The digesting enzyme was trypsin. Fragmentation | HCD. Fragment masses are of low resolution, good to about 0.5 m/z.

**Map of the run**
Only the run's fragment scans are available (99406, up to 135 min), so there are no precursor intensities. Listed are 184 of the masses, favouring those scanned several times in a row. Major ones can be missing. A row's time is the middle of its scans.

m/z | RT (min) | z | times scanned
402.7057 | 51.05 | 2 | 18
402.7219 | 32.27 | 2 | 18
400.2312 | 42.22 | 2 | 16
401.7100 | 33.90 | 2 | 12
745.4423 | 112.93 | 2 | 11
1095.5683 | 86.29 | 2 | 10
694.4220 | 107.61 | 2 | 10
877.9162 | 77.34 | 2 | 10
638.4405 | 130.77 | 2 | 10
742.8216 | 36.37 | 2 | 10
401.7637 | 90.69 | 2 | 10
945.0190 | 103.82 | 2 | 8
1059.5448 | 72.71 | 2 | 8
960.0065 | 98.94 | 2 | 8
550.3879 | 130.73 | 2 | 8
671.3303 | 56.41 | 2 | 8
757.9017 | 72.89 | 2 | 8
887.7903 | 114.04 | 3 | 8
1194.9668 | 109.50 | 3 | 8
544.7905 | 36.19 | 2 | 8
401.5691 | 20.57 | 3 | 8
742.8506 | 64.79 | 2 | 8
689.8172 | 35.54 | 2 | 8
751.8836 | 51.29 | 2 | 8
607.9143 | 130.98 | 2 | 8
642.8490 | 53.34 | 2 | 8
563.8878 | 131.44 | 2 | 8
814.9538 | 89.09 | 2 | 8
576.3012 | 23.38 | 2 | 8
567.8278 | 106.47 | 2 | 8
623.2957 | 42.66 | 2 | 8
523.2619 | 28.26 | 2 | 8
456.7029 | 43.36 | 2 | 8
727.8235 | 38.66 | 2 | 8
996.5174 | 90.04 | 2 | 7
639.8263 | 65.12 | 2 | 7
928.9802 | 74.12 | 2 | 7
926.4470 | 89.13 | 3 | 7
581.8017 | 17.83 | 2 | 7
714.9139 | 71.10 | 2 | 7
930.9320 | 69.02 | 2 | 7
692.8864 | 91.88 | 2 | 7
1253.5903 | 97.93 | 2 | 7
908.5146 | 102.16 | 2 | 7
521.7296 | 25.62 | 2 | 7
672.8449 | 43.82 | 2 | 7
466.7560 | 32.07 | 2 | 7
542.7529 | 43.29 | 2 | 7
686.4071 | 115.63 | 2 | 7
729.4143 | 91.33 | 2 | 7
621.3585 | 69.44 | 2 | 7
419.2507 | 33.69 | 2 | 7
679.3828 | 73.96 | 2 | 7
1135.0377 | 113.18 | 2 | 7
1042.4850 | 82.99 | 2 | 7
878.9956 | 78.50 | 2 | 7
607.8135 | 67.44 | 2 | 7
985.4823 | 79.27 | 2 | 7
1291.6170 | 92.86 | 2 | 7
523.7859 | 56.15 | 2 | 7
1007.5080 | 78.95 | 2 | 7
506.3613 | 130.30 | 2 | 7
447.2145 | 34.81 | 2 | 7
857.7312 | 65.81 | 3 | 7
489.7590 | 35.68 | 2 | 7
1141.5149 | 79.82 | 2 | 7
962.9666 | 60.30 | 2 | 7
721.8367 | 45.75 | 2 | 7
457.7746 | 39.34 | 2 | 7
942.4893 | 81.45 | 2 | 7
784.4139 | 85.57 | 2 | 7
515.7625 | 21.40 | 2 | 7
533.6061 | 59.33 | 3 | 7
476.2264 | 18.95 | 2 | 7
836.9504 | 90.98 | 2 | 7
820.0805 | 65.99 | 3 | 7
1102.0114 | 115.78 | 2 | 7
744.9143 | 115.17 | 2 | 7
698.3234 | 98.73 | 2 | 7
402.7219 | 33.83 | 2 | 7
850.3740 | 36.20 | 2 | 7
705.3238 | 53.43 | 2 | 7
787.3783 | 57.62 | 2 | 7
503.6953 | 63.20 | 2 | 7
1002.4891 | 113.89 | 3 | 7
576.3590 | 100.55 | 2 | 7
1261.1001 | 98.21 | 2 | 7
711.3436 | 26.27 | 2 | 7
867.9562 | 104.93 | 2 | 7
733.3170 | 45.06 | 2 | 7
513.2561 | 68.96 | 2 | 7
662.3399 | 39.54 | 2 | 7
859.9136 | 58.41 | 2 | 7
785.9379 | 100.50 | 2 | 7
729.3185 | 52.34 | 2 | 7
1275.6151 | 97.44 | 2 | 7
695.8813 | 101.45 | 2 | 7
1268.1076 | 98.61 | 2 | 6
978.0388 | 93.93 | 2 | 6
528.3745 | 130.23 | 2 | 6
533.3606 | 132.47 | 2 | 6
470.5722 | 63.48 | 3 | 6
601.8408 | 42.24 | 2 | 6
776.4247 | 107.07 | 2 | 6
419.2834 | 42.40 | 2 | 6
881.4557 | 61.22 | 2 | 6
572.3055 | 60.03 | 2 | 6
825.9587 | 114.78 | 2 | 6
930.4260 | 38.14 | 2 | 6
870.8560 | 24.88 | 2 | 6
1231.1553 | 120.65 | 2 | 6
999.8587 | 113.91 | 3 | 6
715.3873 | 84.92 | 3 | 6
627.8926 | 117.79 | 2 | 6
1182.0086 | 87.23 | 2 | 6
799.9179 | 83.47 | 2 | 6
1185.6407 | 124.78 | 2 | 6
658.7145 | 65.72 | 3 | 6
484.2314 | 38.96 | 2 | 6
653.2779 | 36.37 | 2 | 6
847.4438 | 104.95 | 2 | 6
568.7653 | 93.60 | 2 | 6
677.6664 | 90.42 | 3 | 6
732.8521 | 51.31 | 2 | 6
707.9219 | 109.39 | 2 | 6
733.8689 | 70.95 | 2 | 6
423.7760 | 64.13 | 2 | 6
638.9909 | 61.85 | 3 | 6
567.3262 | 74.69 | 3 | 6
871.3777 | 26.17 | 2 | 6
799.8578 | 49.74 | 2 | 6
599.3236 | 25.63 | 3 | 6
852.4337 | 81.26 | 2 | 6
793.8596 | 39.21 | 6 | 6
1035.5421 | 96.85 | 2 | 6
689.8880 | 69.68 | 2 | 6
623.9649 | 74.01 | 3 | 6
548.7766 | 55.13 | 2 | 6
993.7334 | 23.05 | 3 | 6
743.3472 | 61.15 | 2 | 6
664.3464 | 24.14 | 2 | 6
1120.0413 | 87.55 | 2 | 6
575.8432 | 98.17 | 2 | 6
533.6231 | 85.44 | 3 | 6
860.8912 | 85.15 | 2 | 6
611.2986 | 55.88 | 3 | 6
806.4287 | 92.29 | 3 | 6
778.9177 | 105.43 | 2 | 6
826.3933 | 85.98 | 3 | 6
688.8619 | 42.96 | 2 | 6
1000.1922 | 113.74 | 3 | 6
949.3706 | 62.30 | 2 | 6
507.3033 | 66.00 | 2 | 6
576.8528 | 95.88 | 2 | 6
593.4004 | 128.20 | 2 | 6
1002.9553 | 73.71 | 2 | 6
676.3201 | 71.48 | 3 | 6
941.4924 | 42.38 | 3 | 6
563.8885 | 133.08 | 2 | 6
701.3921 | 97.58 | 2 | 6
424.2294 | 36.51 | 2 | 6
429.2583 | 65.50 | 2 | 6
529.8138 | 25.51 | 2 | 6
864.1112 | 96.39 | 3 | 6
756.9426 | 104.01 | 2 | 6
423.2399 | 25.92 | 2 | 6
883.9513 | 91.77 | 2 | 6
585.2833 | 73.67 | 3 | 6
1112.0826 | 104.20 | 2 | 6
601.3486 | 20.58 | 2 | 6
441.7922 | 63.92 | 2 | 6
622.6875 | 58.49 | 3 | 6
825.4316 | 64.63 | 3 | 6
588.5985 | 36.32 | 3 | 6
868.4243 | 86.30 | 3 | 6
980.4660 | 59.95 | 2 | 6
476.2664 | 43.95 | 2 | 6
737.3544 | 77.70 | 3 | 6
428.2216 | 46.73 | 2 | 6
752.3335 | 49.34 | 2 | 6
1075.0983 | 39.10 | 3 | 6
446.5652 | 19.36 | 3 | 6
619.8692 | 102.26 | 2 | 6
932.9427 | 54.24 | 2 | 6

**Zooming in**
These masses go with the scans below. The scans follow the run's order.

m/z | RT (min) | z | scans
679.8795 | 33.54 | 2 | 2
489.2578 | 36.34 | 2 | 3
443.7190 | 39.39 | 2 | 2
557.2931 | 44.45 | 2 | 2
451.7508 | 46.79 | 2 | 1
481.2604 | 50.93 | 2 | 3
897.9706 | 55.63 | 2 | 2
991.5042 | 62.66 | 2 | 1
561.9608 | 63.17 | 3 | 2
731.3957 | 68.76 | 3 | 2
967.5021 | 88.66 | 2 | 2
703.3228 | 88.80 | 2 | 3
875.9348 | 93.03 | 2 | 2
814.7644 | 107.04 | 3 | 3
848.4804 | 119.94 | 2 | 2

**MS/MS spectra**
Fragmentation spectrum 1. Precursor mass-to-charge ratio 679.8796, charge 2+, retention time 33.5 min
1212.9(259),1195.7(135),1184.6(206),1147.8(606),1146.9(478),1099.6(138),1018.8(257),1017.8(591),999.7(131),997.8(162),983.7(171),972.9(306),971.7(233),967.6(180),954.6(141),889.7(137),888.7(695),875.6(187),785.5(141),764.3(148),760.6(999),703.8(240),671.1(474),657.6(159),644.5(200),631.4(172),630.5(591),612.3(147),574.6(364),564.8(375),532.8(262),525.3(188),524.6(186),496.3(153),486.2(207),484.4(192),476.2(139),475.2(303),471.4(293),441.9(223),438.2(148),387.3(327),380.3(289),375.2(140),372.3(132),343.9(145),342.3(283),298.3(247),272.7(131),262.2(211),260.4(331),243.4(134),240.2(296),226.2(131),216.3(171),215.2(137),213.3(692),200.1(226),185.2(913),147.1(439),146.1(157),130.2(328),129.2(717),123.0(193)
Peak annotations:
147.1: y1 +K
260.4: y2 +I
475.2: y4 +TN
574.6: y5 +V
703.8: y6 +E
760.6: y7 +G
888.7: y8 +K
1017.8: y9 +E
1146.9: y10 +E
630.5: y11++ +L
213.3: b2 +VL
342.3: b3 +E
471.4: b4 +E
785.5: b7 +KGE
1099.6: b10 +VTN
1212.9: b11 +I
129.2: y1-H2O
243.4: y2-NH3
999.7: y9-H2O
967.6: b9-H2O
1195.7: b11-NH3
185.2: a2
671.1: parent-H2O++
889.7: y8 iso1
1018.8: y9 iso1
Candidate sequences: {"VLEEKGEVTNIK": "99%"}

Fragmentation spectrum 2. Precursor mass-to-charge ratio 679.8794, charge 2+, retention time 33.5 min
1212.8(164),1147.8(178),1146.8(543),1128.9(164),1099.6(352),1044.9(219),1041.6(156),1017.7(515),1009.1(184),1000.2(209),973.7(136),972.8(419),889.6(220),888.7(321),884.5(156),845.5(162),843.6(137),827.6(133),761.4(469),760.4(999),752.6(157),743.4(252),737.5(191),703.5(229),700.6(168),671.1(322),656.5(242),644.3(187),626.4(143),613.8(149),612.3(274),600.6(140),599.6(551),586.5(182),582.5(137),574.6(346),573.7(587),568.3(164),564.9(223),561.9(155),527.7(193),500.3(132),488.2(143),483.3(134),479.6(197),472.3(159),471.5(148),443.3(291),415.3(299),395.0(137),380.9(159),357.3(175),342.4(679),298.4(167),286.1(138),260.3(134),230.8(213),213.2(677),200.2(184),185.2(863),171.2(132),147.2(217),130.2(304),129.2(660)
The same precursor as scan 1 and at about the same time. Shared peaks include that scan's b11, y1, y2, y6, y7, y8, y9 and y10.
Peak annotations:
147.2: y1 +K
260.3: y2 +I
703.5: y6
760.4: y7 +G
380.9: y7++
888.7: y8 +K
1017.7: y9 +E
1146.8: y10 +E
573.7: y10++
213.2: b2 +VL
342.4: b3 +E
471.5: b4 +E
599.6: b5 +K
656.5: b6 +G
884.5: b8 +EV
1099.6: b10 +TN
1212.8: b11 +I
129.2: y1-H2O
357.3: y3-NH3
743.4: y7-NH3
582.5: b5-NH3
185.2: a2
443.3: a4
671.1: parent-H2O++
600.6: b5 iso1
761.4: y7 iso1
889.6: y8 iso1
1147.8: y10 iso1
Candidate sequences: {"VLEEKGEVTNIK": "99%"}

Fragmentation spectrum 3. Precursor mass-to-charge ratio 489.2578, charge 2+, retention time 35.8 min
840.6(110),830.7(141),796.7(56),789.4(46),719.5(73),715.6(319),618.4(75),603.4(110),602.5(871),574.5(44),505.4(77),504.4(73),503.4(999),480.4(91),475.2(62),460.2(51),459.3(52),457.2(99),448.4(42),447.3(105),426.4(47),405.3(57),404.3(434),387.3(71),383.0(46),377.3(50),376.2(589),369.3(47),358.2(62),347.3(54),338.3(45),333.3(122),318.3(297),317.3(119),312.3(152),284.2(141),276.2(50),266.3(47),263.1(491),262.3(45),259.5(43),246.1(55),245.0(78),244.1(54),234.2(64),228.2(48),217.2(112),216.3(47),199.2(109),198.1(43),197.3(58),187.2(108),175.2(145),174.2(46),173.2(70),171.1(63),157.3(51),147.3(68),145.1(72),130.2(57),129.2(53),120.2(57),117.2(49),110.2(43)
Peak annotations:
175.2: y1 +R
276.2: y2 +T
333.3: y3 +G
404.3: y4 +A
503.4: y5 +V
602.5: y6 +V
715.6: y7 +L
830.7: y8 +D
263.1: b2 +M[Oxidation]D
376.2: b3 +L
475.2: b4 +V
574.5: b5 +V
157.3: y1-H2O
387.3: y4-NH3
245.0: b2-H2O
358.2: b3-H2O
457.2: b4-H2O
120.2: a1
480.4: parent-H2O++
377.3: b3 iso1
405.3: y4 iso1
504.4: y5 iso1
603.4: y6 iso1
Candidate sequences: {"M[Oxidation]DLVVAGTR": "99%"}

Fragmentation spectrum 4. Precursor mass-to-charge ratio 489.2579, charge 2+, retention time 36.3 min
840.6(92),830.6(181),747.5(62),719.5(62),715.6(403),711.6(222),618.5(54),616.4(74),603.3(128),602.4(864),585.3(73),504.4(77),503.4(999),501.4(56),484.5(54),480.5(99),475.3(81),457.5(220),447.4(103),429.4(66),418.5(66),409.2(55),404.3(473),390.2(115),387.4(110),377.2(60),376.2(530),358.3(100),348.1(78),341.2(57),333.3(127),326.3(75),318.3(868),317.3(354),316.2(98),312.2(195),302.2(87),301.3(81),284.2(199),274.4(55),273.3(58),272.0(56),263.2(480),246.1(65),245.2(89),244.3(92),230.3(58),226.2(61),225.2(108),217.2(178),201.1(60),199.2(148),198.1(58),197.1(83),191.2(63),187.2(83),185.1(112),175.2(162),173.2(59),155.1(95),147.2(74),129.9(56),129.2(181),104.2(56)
Same precursor as scan 3. Recurring here: scan 3's b4, y1, y3, y4, y5, y6, y7 and y8.
Peak annotations:
175.2: y1 +R
333.3: y3 +GT
404.3: y4 +A
503.4: y5 +V
602.4: y6 +V
715.6: y7 +L
830.6: y8 +D
263.2: b2 +M[Oxidation]D
376.2: b3 +L
475.3: b4 +V
316.2: y3-NH3
585.3: y6-NH3
447.4: a4
358.3: b3-H2O or y7++
480.5: parent-H2O++
377.2: b3 iso1
504.4: y5 iso1
603.3: y6 iso1
Candidate sequences: {"M[Oxidation]DLVVAGTR": "99%"}

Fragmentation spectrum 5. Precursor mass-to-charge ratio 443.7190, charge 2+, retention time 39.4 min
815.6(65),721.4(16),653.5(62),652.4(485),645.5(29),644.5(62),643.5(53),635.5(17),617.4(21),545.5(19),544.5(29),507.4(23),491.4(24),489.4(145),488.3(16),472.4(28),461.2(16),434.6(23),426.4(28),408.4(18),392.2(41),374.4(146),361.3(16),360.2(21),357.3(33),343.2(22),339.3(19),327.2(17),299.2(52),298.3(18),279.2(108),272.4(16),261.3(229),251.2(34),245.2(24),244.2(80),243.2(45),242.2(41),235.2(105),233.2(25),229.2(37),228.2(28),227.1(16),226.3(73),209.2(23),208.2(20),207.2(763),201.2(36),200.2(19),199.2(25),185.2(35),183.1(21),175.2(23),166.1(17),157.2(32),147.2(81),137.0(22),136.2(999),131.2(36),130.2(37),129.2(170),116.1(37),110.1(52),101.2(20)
Peak annotations:
147.2: y1 +K
261.3: y2 +N
374.4: y3 +L
489.4: y4 +D
652.4: y5 +Y
815.6: y6 +Y
235.2: b2 +AY
129.2: y1-H2O
243.2: y2-H2O
244.2: y2-NH3
357.3: y3-NH3
472.4: y4-NH3
207.2: a2
136.2: imm. Y
653.5: y5 iso1
Candidate sequences: {"AYYDLNK": "99%"}

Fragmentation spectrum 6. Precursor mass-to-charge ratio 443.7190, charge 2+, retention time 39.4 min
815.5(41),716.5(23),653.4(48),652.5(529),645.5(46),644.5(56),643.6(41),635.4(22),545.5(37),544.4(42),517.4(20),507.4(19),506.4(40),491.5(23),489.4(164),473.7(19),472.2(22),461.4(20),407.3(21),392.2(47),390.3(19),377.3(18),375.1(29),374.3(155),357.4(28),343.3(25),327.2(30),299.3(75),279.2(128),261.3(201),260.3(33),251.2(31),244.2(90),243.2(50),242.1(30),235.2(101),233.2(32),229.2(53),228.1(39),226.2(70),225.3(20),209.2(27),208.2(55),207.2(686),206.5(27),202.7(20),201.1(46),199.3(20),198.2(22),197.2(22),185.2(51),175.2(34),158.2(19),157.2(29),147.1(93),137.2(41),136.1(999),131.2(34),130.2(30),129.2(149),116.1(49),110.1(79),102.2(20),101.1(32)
Same precursor as scan 5 and at about the same time. Recurring here: scan 5's b2, y1, y2, y3, y4, y5 and y6.
Peak annotations:
147.1: y1 +K
261.3: y2 +N
374.3: y3 +L
489.4: y4 +D
652.5: y5 +Y
815.5: y6 +Y
235.2: b2 +AY
129.2: y1-H2O
243.2: y2-H2O
244.2: y2-NH3
357.4: y3-NH3
635.4: y5-NH3
207.2: a2
136.1: imm. Y
653.4: y5 iso1
Candidate sequences: {"AYYDLNK": "99%"}

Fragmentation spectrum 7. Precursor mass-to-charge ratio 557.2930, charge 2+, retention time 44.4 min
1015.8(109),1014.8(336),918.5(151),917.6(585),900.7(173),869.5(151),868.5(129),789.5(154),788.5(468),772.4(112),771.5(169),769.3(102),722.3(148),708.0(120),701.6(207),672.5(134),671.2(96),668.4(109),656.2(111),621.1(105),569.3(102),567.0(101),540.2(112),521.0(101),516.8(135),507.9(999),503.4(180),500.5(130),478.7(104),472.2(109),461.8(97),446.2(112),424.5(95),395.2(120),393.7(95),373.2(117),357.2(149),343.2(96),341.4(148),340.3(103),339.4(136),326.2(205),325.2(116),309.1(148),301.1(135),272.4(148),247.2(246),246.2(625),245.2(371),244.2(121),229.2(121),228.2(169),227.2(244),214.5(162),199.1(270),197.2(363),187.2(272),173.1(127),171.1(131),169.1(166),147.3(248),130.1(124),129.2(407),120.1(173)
Peak annotations:
147.3: y1 +K
246.2: y2 +V
788.5: y7
917.6: y8 +E
1014.8: y9 +P
507.9: y9++
197.2: b2 +VP
326.2: b3 +E
668.4: b6 +LND
868.5: b8 +AE
129.2: y1-H2O
771.5: y7-NH3
789.5: y7 iso1
918.5: y8 iso1
1015.8: y9 iso1
Candidate sequences: {"VPELNDAEVK": "99%"}

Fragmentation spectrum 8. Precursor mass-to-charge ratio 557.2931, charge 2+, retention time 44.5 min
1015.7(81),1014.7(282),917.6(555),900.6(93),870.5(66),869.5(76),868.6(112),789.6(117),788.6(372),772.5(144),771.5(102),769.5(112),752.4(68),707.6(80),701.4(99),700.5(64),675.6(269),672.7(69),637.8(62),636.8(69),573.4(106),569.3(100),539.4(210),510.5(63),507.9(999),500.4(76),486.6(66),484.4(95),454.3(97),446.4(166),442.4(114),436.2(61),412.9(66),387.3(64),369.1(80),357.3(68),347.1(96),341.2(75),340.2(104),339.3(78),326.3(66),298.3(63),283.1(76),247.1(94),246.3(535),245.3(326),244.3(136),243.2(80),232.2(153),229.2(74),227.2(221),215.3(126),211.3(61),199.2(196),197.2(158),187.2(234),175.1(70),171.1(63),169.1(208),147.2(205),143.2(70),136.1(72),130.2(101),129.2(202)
Same precursor as scan 7 and at about the same time. Shared peaks include that scan's b3, b8, y1, y2, y7, y8, y9 and y9++.
Peak annotations:
147.2: y1 +K
246.3: y2 +V
446.4: y4 +AE
675.6: y6 +ND
788.6: y7 +L
917.6: y8 +E
1014.7: y9 +P
507.9: y9++
197.2: b2 +VP
326.3: b3 +E
868.6: b8
129.2: y1-H2O
229.2: y2-NH3
357.3: y3-H2O
771.5: y7-NH3
900.6: y8-NH3
169.1: a2
298.3: a3
789.6: y7 iso1
869.5: b8 iso1
1015.7: y9 iso1
Candidate sequences: {"VPELNDAEVK": "99%"}

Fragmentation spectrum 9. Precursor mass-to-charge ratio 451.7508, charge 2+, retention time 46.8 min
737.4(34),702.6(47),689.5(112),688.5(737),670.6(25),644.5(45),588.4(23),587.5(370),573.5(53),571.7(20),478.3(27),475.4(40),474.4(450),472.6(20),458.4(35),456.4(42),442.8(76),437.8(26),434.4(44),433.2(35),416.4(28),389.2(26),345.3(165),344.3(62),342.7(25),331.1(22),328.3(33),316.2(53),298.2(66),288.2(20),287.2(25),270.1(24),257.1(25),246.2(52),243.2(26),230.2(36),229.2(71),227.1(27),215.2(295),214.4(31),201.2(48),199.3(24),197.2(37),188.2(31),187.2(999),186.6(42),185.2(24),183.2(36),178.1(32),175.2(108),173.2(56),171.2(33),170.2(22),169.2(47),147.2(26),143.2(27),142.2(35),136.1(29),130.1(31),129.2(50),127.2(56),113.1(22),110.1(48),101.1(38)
Peak annotations:
175.2: y1 +R
246.2: y2 +A
345.3: y3 +V
474.4: y4 +E
587.5: y5 +L
688.5: y6 +T
215.2: b2 +DV
316.2: b3 +T
456.4: y4-H2O
197.2: b2-H2O
298.2: b3-H2O
187.2: a2
475.4: y4 iso1
588.4: y5 iso1
689.5: y6 iso1
Candidate sequences: {"DVTLEVAR": "99%"}

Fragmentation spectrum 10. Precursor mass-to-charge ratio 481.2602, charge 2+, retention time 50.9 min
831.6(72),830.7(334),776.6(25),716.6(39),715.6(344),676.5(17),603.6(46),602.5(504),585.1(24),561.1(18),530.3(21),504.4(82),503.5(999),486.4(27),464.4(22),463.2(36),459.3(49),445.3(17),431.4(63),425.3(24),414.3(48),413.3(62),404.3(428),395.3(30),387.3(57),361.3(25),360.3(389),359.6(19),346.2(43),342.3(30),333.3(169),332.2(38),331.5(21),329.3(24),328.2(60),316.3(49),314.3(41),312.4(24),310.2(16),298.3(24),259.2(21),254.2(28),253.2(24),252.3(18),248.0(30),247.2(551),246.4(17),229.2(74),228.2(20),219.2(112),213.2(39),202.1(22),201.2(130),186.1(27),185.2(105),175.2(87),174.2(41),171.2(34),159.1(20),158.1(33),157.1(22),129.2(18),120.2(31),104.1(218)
Compared with scan 3, this peptide measures about 16.00 Da lighter. Recurring here: scan 3's y1, y3, y4, y5, y6, y7 and y8. Moved by the same mass: that scan's b2 to 247.2, b3 to 360.3, b4 to 459.3.
Peak annotations:
175.2: y1 +R
333.3: y3 +GT
404.3: y4 +A
503.5: y5 +V
602.5: y6 +V
715.6: y7 +L
830.7: y8 +D
247.2: b2 +MD
360.3: b3 +L
459.3: b4 +V
316.3: y3-NH3
387.3: y4-NH3
486.4: y5-NH3
229.2: b2-H2O
342.3: b3-H2O
219.2: a2
332.2: a3
431.4: a4
361.3: b3 iso1
504.4: y5 iso1
603.6: y6 iso1
716.6: y7 iso1
831.6: y8 iso1
Candidate sequences: {"MDLVVAGTR": "99%"}

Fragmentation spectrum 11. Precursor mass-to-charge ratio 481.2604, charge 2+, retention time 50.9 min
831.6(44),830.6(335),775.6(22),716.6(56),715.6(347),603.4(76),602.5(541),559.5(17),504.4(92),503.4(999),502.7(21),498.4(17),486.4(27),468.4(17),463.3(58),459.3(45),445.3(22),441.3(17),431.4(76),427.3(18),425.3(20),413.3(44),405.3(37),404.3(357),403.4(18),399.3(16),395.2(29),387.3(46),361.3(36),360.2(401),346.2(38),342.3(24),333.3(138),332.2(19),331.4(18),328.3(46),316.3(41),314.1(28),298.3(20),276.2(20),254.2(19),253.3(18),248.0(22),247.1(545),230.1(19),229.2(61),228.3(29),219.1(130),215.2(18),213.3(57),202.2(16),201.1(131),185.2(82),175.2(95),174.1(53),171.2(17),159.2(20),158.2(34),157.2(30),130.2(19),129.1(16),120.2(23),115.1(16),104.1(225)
Same precursor as scan 10 and at about the same time. Shared peaks include scan 10's b4, y1, y3, y4, y5, y6, y7 and y8.
Peak annotations:
175.2: y1 +R
276.2: y2 +T
333.3: y3 +G
404.3: y4 +A
503.4: y5 +V
602.5: y6 +V
715.6: y7 +L
830.6: y8 +D
247.1: b2 +MD
360.2: b3 +L
459.3: b4 +V
157.2: y1-H2O
158.2: y1-NH3
316.3: y3-NH3
387.3: y4-NH3
486.4: y5-NH3
229.2: b2-H2O
342.3: b3-H2O
219.1: a2
431.4: a4
361.3: b3 iso1
405.3: y4 iso1
504.4: y5 iso1
603.4: y6 iso1
716.6: y7 iso1
831.6: y8 iso1
Candidate sequences: {"MDLVVAGTR": "99%"}

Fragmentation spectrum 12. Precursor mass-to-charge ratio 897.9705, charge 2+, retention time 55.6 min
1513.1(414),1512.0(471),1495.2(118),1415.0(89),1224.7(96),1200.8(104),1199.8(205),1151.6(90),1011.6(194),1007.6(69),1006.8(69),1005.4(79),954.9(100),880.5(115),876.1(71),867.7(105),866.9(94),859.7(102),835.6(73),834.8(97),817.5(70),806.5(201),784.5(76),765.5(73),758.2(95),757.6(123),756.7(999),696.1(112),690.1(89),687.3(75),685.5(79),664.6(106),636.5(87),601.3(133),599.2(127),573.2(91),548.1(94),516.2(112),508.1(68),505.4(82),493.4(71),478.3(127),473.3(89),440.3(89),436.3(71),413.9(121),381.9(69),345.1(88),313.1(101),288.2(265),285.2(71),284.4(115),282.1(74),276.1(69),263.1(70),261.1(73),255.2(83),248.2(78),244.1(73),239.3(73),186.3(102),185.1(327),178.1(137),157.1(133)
Peak annotations:
288.2: y2 +LR
601.3: y5 +ALE
867.7: y7 +HE
1011.6: y9 +GS
1199.8: y11 +ST
664.6: y13++ +GA
1415.0: y14 +S
1512.0: y15 +P
756.7: y15++
185.1: b2 +AI
284.4: b3 +V
784.5: b9
690.1: b15++
548.1: y10-H2O++
440.3: a5
157.1: a2 or y1-H2O
1200.8: y11 iso1
1513.1: y15 iso1
Candidate sequences: {"AIVPSGASTGSHEALELR": "99%"}

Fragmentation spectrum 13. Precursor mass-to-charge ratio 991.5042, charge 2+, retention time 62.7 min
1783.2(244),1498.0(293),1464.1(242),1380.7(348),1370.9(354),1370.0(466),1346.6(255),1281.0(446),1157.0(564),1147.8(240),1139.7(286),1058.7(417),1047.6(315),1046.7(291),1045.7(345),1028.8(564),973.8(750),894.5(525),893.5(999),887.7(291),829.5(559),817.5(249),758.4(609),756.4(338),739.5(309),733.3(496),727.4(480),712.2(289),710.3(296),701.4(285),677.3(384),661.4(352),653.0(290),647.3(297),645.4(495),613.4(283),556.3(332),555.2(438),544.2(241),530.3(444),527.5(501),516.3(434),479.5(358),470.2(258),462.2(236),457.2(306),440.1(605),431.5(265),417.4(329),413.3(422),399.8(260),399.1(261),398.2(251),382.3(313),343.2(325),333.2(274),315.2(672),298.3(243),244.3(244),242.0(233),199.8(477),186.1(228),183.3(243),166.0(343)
Peak annotations:
431.5: y4
701.4: y7 +QAA
829.5: y8 +Q
479.5: y10++ +GA
1028.8: y11 +A
1370.0: y14 +NVQ
1498.0: y15 +Q
1783.2: y18 +DVA
315.2: b3 +AQD
613.4: b6 +VAQ
727.4: b7 +N
413.3: y4-H2O
1139.7: y12-NH3
183.3: b2-NH3
298.3: b3-NH3
710.3: b7-NH3
1370.9: y14 iso1
Candidate sequences: {"AQDVAQNVQAGAQQAAANVK": "99%"}

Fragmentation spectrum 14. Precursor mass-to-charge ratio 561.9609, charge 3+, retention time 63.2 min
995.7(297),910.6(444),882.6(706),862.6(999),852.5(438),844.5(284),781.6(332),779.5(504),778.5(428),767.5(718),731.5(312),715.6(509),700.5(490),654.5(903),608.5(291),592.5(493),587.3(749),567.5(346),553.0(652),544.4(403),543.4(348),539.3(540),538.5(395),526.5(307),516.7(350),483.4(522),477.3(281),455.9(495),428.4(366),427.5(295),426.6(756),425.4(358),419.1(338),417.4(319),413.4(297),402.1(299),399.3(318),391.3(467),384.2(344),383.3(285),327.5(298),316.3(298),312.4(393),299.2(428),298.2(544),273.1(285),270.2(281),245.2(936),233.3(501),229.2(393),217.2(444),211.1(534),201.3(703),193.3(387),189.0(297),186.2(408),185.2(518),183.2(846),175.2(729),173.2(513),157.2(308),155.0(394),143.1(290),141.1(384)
Peak annotations:
175.2: y1 +R
567.5: y5
654.5: y6 +S
767.5: y7 +I
882.6: y8 +D
995.7: y9 +L
592.5: y11++ +TS
273.1: b4
157.2: y1-H2O
270.2: y2-H2O
402.1: b9++ or b5
Candidate sequences: {"GGASEVTSLDISAHALR": "99%"}

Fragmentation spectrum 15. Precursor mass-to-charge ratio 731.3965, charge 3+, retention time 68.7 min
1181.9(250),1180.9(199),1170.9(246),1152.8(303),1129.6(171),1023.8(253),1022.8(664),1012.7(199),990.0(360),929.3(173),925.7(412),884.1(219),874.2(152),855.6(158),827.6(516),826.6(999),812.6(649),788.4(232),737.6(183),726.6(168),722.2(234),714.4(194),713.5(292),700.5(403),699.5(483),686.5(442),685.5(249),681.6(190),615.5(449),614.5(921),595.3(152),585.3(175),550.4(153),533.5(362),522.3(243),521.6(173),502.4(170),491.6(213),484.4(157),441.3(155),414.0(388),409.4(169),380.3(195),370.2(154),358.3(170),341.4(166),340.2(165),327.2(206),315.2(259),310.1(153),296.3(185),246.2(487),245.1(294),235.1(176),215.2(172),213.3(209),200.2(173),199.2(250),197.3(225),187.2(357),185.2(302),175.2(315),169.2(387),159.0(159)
Peak annotations:
175.2: y1 +R
614.5: y5
826.6: y7 +PD
414.0: y7++
925.7: y8 +V
1022.8: y9 +P
1180.9: y11 +AS
235.1: b2 +HP
699.5: b6
812.6: b7 +L
1012.7: b9 +LS
380.3: b3-H2O
533.5: b10-H2O++
615.5: y5 iso1
827.6: y7 iso1
1023.8: y9 iso1
Candidate sequences: {"HPYTEALLSASPVPDPTIKR": "99%"}

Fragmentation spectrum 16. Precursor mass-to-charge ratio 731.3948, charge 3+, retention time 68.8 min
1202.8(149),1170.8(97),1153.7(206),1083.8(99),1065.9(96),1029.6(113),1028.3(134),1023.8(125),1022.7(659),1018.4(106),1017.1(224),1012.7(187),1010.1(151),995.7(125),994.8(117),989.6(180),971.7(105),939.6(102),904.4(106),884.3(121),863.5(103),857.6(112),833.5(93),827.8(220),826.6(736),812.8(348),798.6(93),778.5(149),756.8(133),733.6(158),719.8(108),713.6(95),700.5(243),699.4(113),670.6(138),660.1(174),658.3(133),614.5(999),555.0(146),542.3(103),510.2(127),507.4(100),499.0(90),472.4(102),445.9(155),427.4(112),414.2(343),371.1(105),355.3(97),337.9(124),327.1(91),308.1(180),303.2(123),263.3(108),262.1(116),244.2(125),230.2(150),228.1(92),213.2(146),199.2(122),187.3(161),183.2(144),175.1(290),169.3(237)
Same precursor as scan 15 and at about the same time. Recurring here: that scan's b6, b9, y1, y5, y7, y7++ and y9.
Peak annotations:
175.1: y1 +R
303.2: y2 +K
614.5: y5 +PTI
826.6: y7 +PD
414.2: y7++
1022.7: y9 +PV
1028.3: y19++
699.4: b6
1012.7: b9 +LLS
1083.8: b10 +A
542.3: b10++
1170.8: b11 +S
827.8: y7 iso1
1023.8: y9 iso1
Candidate sequences: {"HPYTEALLSASPVPDPTIKR": "99%"}

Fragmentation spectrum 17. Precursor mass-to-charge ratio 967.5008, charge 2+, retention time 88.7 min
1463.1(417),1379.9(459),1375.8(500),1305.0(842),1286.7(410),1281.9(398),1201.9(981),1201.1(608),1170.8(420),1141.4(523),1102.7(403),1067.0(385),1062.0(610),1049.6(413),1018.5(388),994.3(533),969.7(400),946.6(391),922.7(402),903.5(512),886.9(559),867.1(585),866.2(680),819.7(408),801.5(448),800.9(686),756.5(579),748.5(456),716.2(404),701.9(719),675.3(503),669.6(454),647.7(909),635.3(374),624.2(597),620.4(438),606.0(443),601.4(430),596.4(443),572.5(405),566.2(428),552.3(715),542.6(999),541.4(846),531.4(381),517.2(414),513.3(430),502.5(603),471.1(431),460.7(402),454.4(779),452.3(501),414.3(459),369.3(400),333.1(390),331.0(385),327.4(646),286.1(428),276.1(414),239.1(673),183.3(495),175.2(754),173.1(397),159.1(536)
Peak annotations: none
Candidate sequences: no reliable match

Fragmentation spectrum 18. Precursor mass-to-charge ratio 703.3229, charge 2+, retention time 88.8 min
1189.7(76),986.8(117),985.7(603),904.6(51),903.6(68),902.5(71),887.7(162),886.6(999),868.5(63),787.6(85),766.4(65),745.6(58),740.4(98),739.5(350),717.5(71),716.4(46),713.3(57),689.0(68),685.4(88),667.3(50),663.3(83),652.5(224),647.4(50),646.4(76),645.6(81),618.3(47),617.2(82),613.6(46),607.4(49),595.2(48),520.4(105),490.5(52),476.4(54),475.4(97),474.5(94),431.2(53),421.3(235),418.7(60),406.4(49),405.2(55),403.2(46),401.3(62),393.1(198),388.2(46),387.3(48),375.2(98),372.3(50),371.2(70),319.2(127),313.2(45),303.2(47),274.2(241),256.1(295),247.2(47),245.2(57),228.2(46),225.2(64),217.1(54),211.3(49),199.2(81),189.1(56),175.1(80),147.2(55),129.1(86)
Peak annotations:
175.1: y1 +R
319.2: y3 +GS
652.5: y6 +GFE
739.5: y7 +S
886.6: y8 +F
985.7: y9 +V
1189.7: y11 +GF
217.1: b2 +DT
274.2: b3 +G
421.3: b4 +F
520.4: b5 +V
667.3: b6 +F
245.2: y2-NH3
868.5: y8-H2O
199.2: b2-H2O
256.1: b3-H2O
403.2: b4-H2O
189.1: a2
740.4: y7 iso1
887.7: y8 iso1
986.8: y9 iso1
Candidate sequences: {"DTGFVFSGFEGSR": "99%"}

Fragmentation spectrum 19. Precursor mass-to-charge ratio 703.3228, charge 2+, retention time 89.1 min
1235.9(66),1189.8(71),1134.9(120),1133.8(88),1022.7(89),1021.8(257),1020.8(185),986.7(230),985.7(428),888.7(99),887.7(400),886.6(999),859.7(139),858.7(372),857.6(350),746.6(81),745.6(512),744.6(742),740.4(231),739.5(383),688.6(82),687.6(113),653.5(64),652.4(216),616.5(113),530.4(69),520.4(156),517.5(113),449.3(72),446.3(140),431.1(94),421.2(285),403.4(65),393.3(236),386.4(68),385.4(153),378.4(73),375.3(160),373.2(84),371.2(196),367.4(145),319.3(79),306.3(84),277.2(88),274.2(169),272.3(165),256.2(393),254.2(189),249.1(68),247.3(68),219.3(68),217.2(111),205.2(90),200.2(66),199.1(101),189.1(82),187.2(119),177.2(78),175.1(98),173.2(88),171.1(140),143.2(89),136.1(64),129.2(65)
The same precursor as scan 18 and at about the same time. Shared peaks include scan 18's b5, y1, y3, y6, y7, y8, y9 and y11.
Peak annotations:
175.1: y1 +R
319.3: y3 +GS
652.4: y6 +GFE
739.5: y7 +S
886.6: y8 +F
985.7: y9 +V
1189.8: y11 +GF
217.2: b2 +DT
274.2: b3 +G
421.2: b4 +F
520.4: b5 +V
199.1: b2-H2O
256.2: b3-H2O
403.4: b4-H2O
189.1: a2
393.3: a4
653.5: y6 iso1
740.4: y7 iso1
887.7: y8 iso1
986.7: y9 iso1
Candidate sequences: {"DTGFVFSGFEGSR": "99%"}

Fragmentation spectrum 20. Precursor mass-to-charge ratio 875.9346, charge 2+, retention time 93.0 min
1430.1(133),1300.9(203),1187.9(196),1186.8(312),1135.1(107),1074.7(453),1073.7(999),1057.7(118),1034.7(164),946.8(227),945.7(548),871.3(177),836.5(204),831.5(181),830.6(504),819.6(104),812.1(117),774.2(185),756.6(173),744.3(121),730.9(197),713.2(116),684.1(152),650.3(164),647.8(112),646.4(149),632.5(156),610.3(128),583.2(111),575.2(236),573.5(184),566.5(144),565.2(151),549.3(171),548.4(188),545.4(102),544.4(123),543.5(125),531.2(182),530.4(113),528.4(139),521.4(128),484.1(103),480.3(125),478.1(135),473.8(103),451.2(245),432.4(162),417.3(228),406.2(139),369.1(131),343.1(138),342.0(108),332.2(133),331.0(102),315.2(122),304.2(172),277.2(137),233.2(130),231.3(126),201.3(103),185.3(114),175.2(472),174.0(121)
Peak annotations:
175.2: y1 +R
417.3: y3 +IE
646.4: y5 +TQ
830.6: y7 +AL
945.7: y8 +D
1073.7: y9 +Q
1186.8: y10 +L
1300.9: y11 +N
451.2: b4
565.2: b5 +N
233.2: b2-H2O
548.4: b5-NH3
304.2: y2 or b3-H2O
528.4: y4-NH3 or y9-H2O++
831.5: y7 iso1
946.8: y8 iso1
1074.7: y9 iso1
1187.9: y10 iso1
Candidate sequences: {"YSAENLQDALTQIER": "99%"}

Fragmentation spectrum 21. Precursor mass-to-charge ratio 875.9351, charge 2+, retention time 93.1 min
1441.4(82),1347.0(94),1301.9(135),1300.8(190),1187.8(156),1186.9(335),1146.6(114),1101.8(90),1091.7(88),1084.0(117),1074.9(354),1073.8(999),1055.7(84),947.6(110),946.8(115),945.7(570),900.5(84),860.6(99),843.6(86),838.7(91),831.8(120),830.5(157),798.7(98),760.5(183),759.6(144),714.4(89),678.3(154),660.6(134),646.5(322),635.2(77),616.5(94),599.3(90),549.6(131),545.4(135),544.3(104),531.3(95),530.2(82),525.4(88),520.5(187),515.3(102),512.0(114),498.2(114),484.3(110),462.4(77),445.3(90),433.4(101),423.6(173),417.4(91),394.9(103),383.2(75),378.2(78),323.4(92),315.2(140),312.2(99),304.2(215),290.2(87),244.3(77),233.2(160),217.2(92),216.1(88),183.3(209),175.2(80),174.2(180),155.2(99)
The same precursor as scan 20 and at about the same time. The peaks in common include that scan's y3, y5, y7, y8, y9, y10 and y11.
Peak annotations:
417.4: y3 +IER
545.4: y4 +Q
646.5: y5 +T
759.6: y6 +L
830.5: y7 +A
945.7: y8 +D
1073.8: y9 +Q
1186.9: y10 +L
1300.8: y11 +N
678.3: b6
1055.7: y9-H2O
233.2: b2-H2O
433.4: b4-H2O
660.6: b6-H2O
304.2: y2 or b3-H2O
946.8: y8 iso1
1074.9: y9 iso1
1187.8: y10 iso1
1301.9: y11 iso1
Candidate sequences: {"YSAENLQDALTQIER": "99%"}

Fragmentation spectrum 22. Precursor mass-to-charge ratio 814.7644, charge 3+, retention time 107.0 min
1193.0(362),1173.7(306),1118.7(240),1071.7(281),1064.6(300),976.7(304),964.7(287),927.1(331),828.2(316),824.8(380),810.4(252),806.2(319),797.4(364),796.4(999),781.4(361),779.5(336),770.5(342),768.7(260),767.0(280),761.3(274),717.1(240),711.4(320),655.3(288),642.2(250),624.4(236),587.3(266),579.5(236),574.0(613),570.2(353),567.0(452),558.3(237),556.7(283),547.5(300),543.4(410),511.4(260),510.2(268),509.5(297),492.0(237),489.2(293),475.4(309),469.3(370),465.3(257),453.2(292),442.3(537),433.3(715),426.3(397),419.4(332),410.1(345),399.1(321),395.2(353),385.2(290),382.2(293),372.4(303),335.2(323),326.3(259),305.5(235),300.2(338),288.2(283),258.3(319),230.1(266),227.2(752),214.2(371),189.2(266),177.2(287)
Peak annotations: none
Candidate sequences: no reliable match

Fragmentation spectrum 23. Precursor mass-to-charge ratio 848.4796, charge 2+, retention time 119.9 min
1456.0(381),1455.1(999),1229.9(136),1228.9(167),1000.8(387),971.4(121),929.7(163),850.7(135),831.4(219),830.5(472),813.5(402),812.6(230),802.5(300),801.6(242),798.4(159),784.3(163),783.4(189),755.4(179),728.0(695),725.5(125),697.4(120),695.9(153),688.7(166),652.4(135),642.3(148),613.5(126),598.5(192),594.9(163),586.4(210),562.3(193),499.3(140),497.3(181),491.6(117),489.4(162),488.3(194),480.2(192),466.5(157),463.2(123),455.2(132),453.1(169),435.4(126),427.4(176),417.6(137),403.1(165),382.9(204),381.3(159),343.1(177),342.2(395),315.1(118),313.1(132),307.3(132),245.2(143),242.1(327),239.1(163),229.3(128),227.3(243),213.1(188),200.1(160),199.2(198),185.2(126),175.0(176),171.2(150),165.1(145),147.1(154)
Peak annotations:
147.1: y1 +K
488.3: y4 +DLL
688.7: y6 +TV
801.6: y7 +L
929.7: y8 +Q
1000.8: y9 +A
1228.9: y11 +DI
1455.1: y13 +PE
728.0: y13++
242.1: b2 +IQ
1229.9: y11 iso1
1456.0: y13 iso1
Candidate sequences: {"IQPEDIAQLTVDLLK": "99%"}

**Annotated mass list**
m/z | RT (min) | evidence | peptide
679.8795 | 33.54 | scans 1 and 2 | VLEEKGEVTNIK
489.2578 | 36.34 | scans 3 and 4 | M[Oxidation]DLVVAGTR
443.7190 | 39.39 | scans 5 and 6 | AYYDLNK
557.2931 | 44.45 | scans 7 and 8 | VPELNDAEVK
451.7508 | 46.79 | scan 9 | DVTLEVAR
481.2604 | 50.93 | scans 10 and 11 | MDLVVAGTR
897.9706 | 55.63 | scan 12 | AIVPSGASTGSHEALELR
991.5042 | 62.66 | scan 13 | AQDVAQNVQAGAQQAAANVK
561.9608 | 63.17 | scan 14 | GGASEVTSLDISAHALR
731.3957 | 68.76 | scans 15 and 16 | HPYTEALLSASPVPDPTIKR
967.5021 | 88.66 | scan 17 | not assigned
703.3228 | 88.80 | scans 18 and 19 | DTGFVFSGFEGSR
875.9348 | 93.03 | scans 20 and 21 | YSAENLQDALTQIER
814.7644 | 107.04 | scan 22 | not assigned
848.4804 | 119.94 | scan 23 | IQPEDIAQLTVDLLK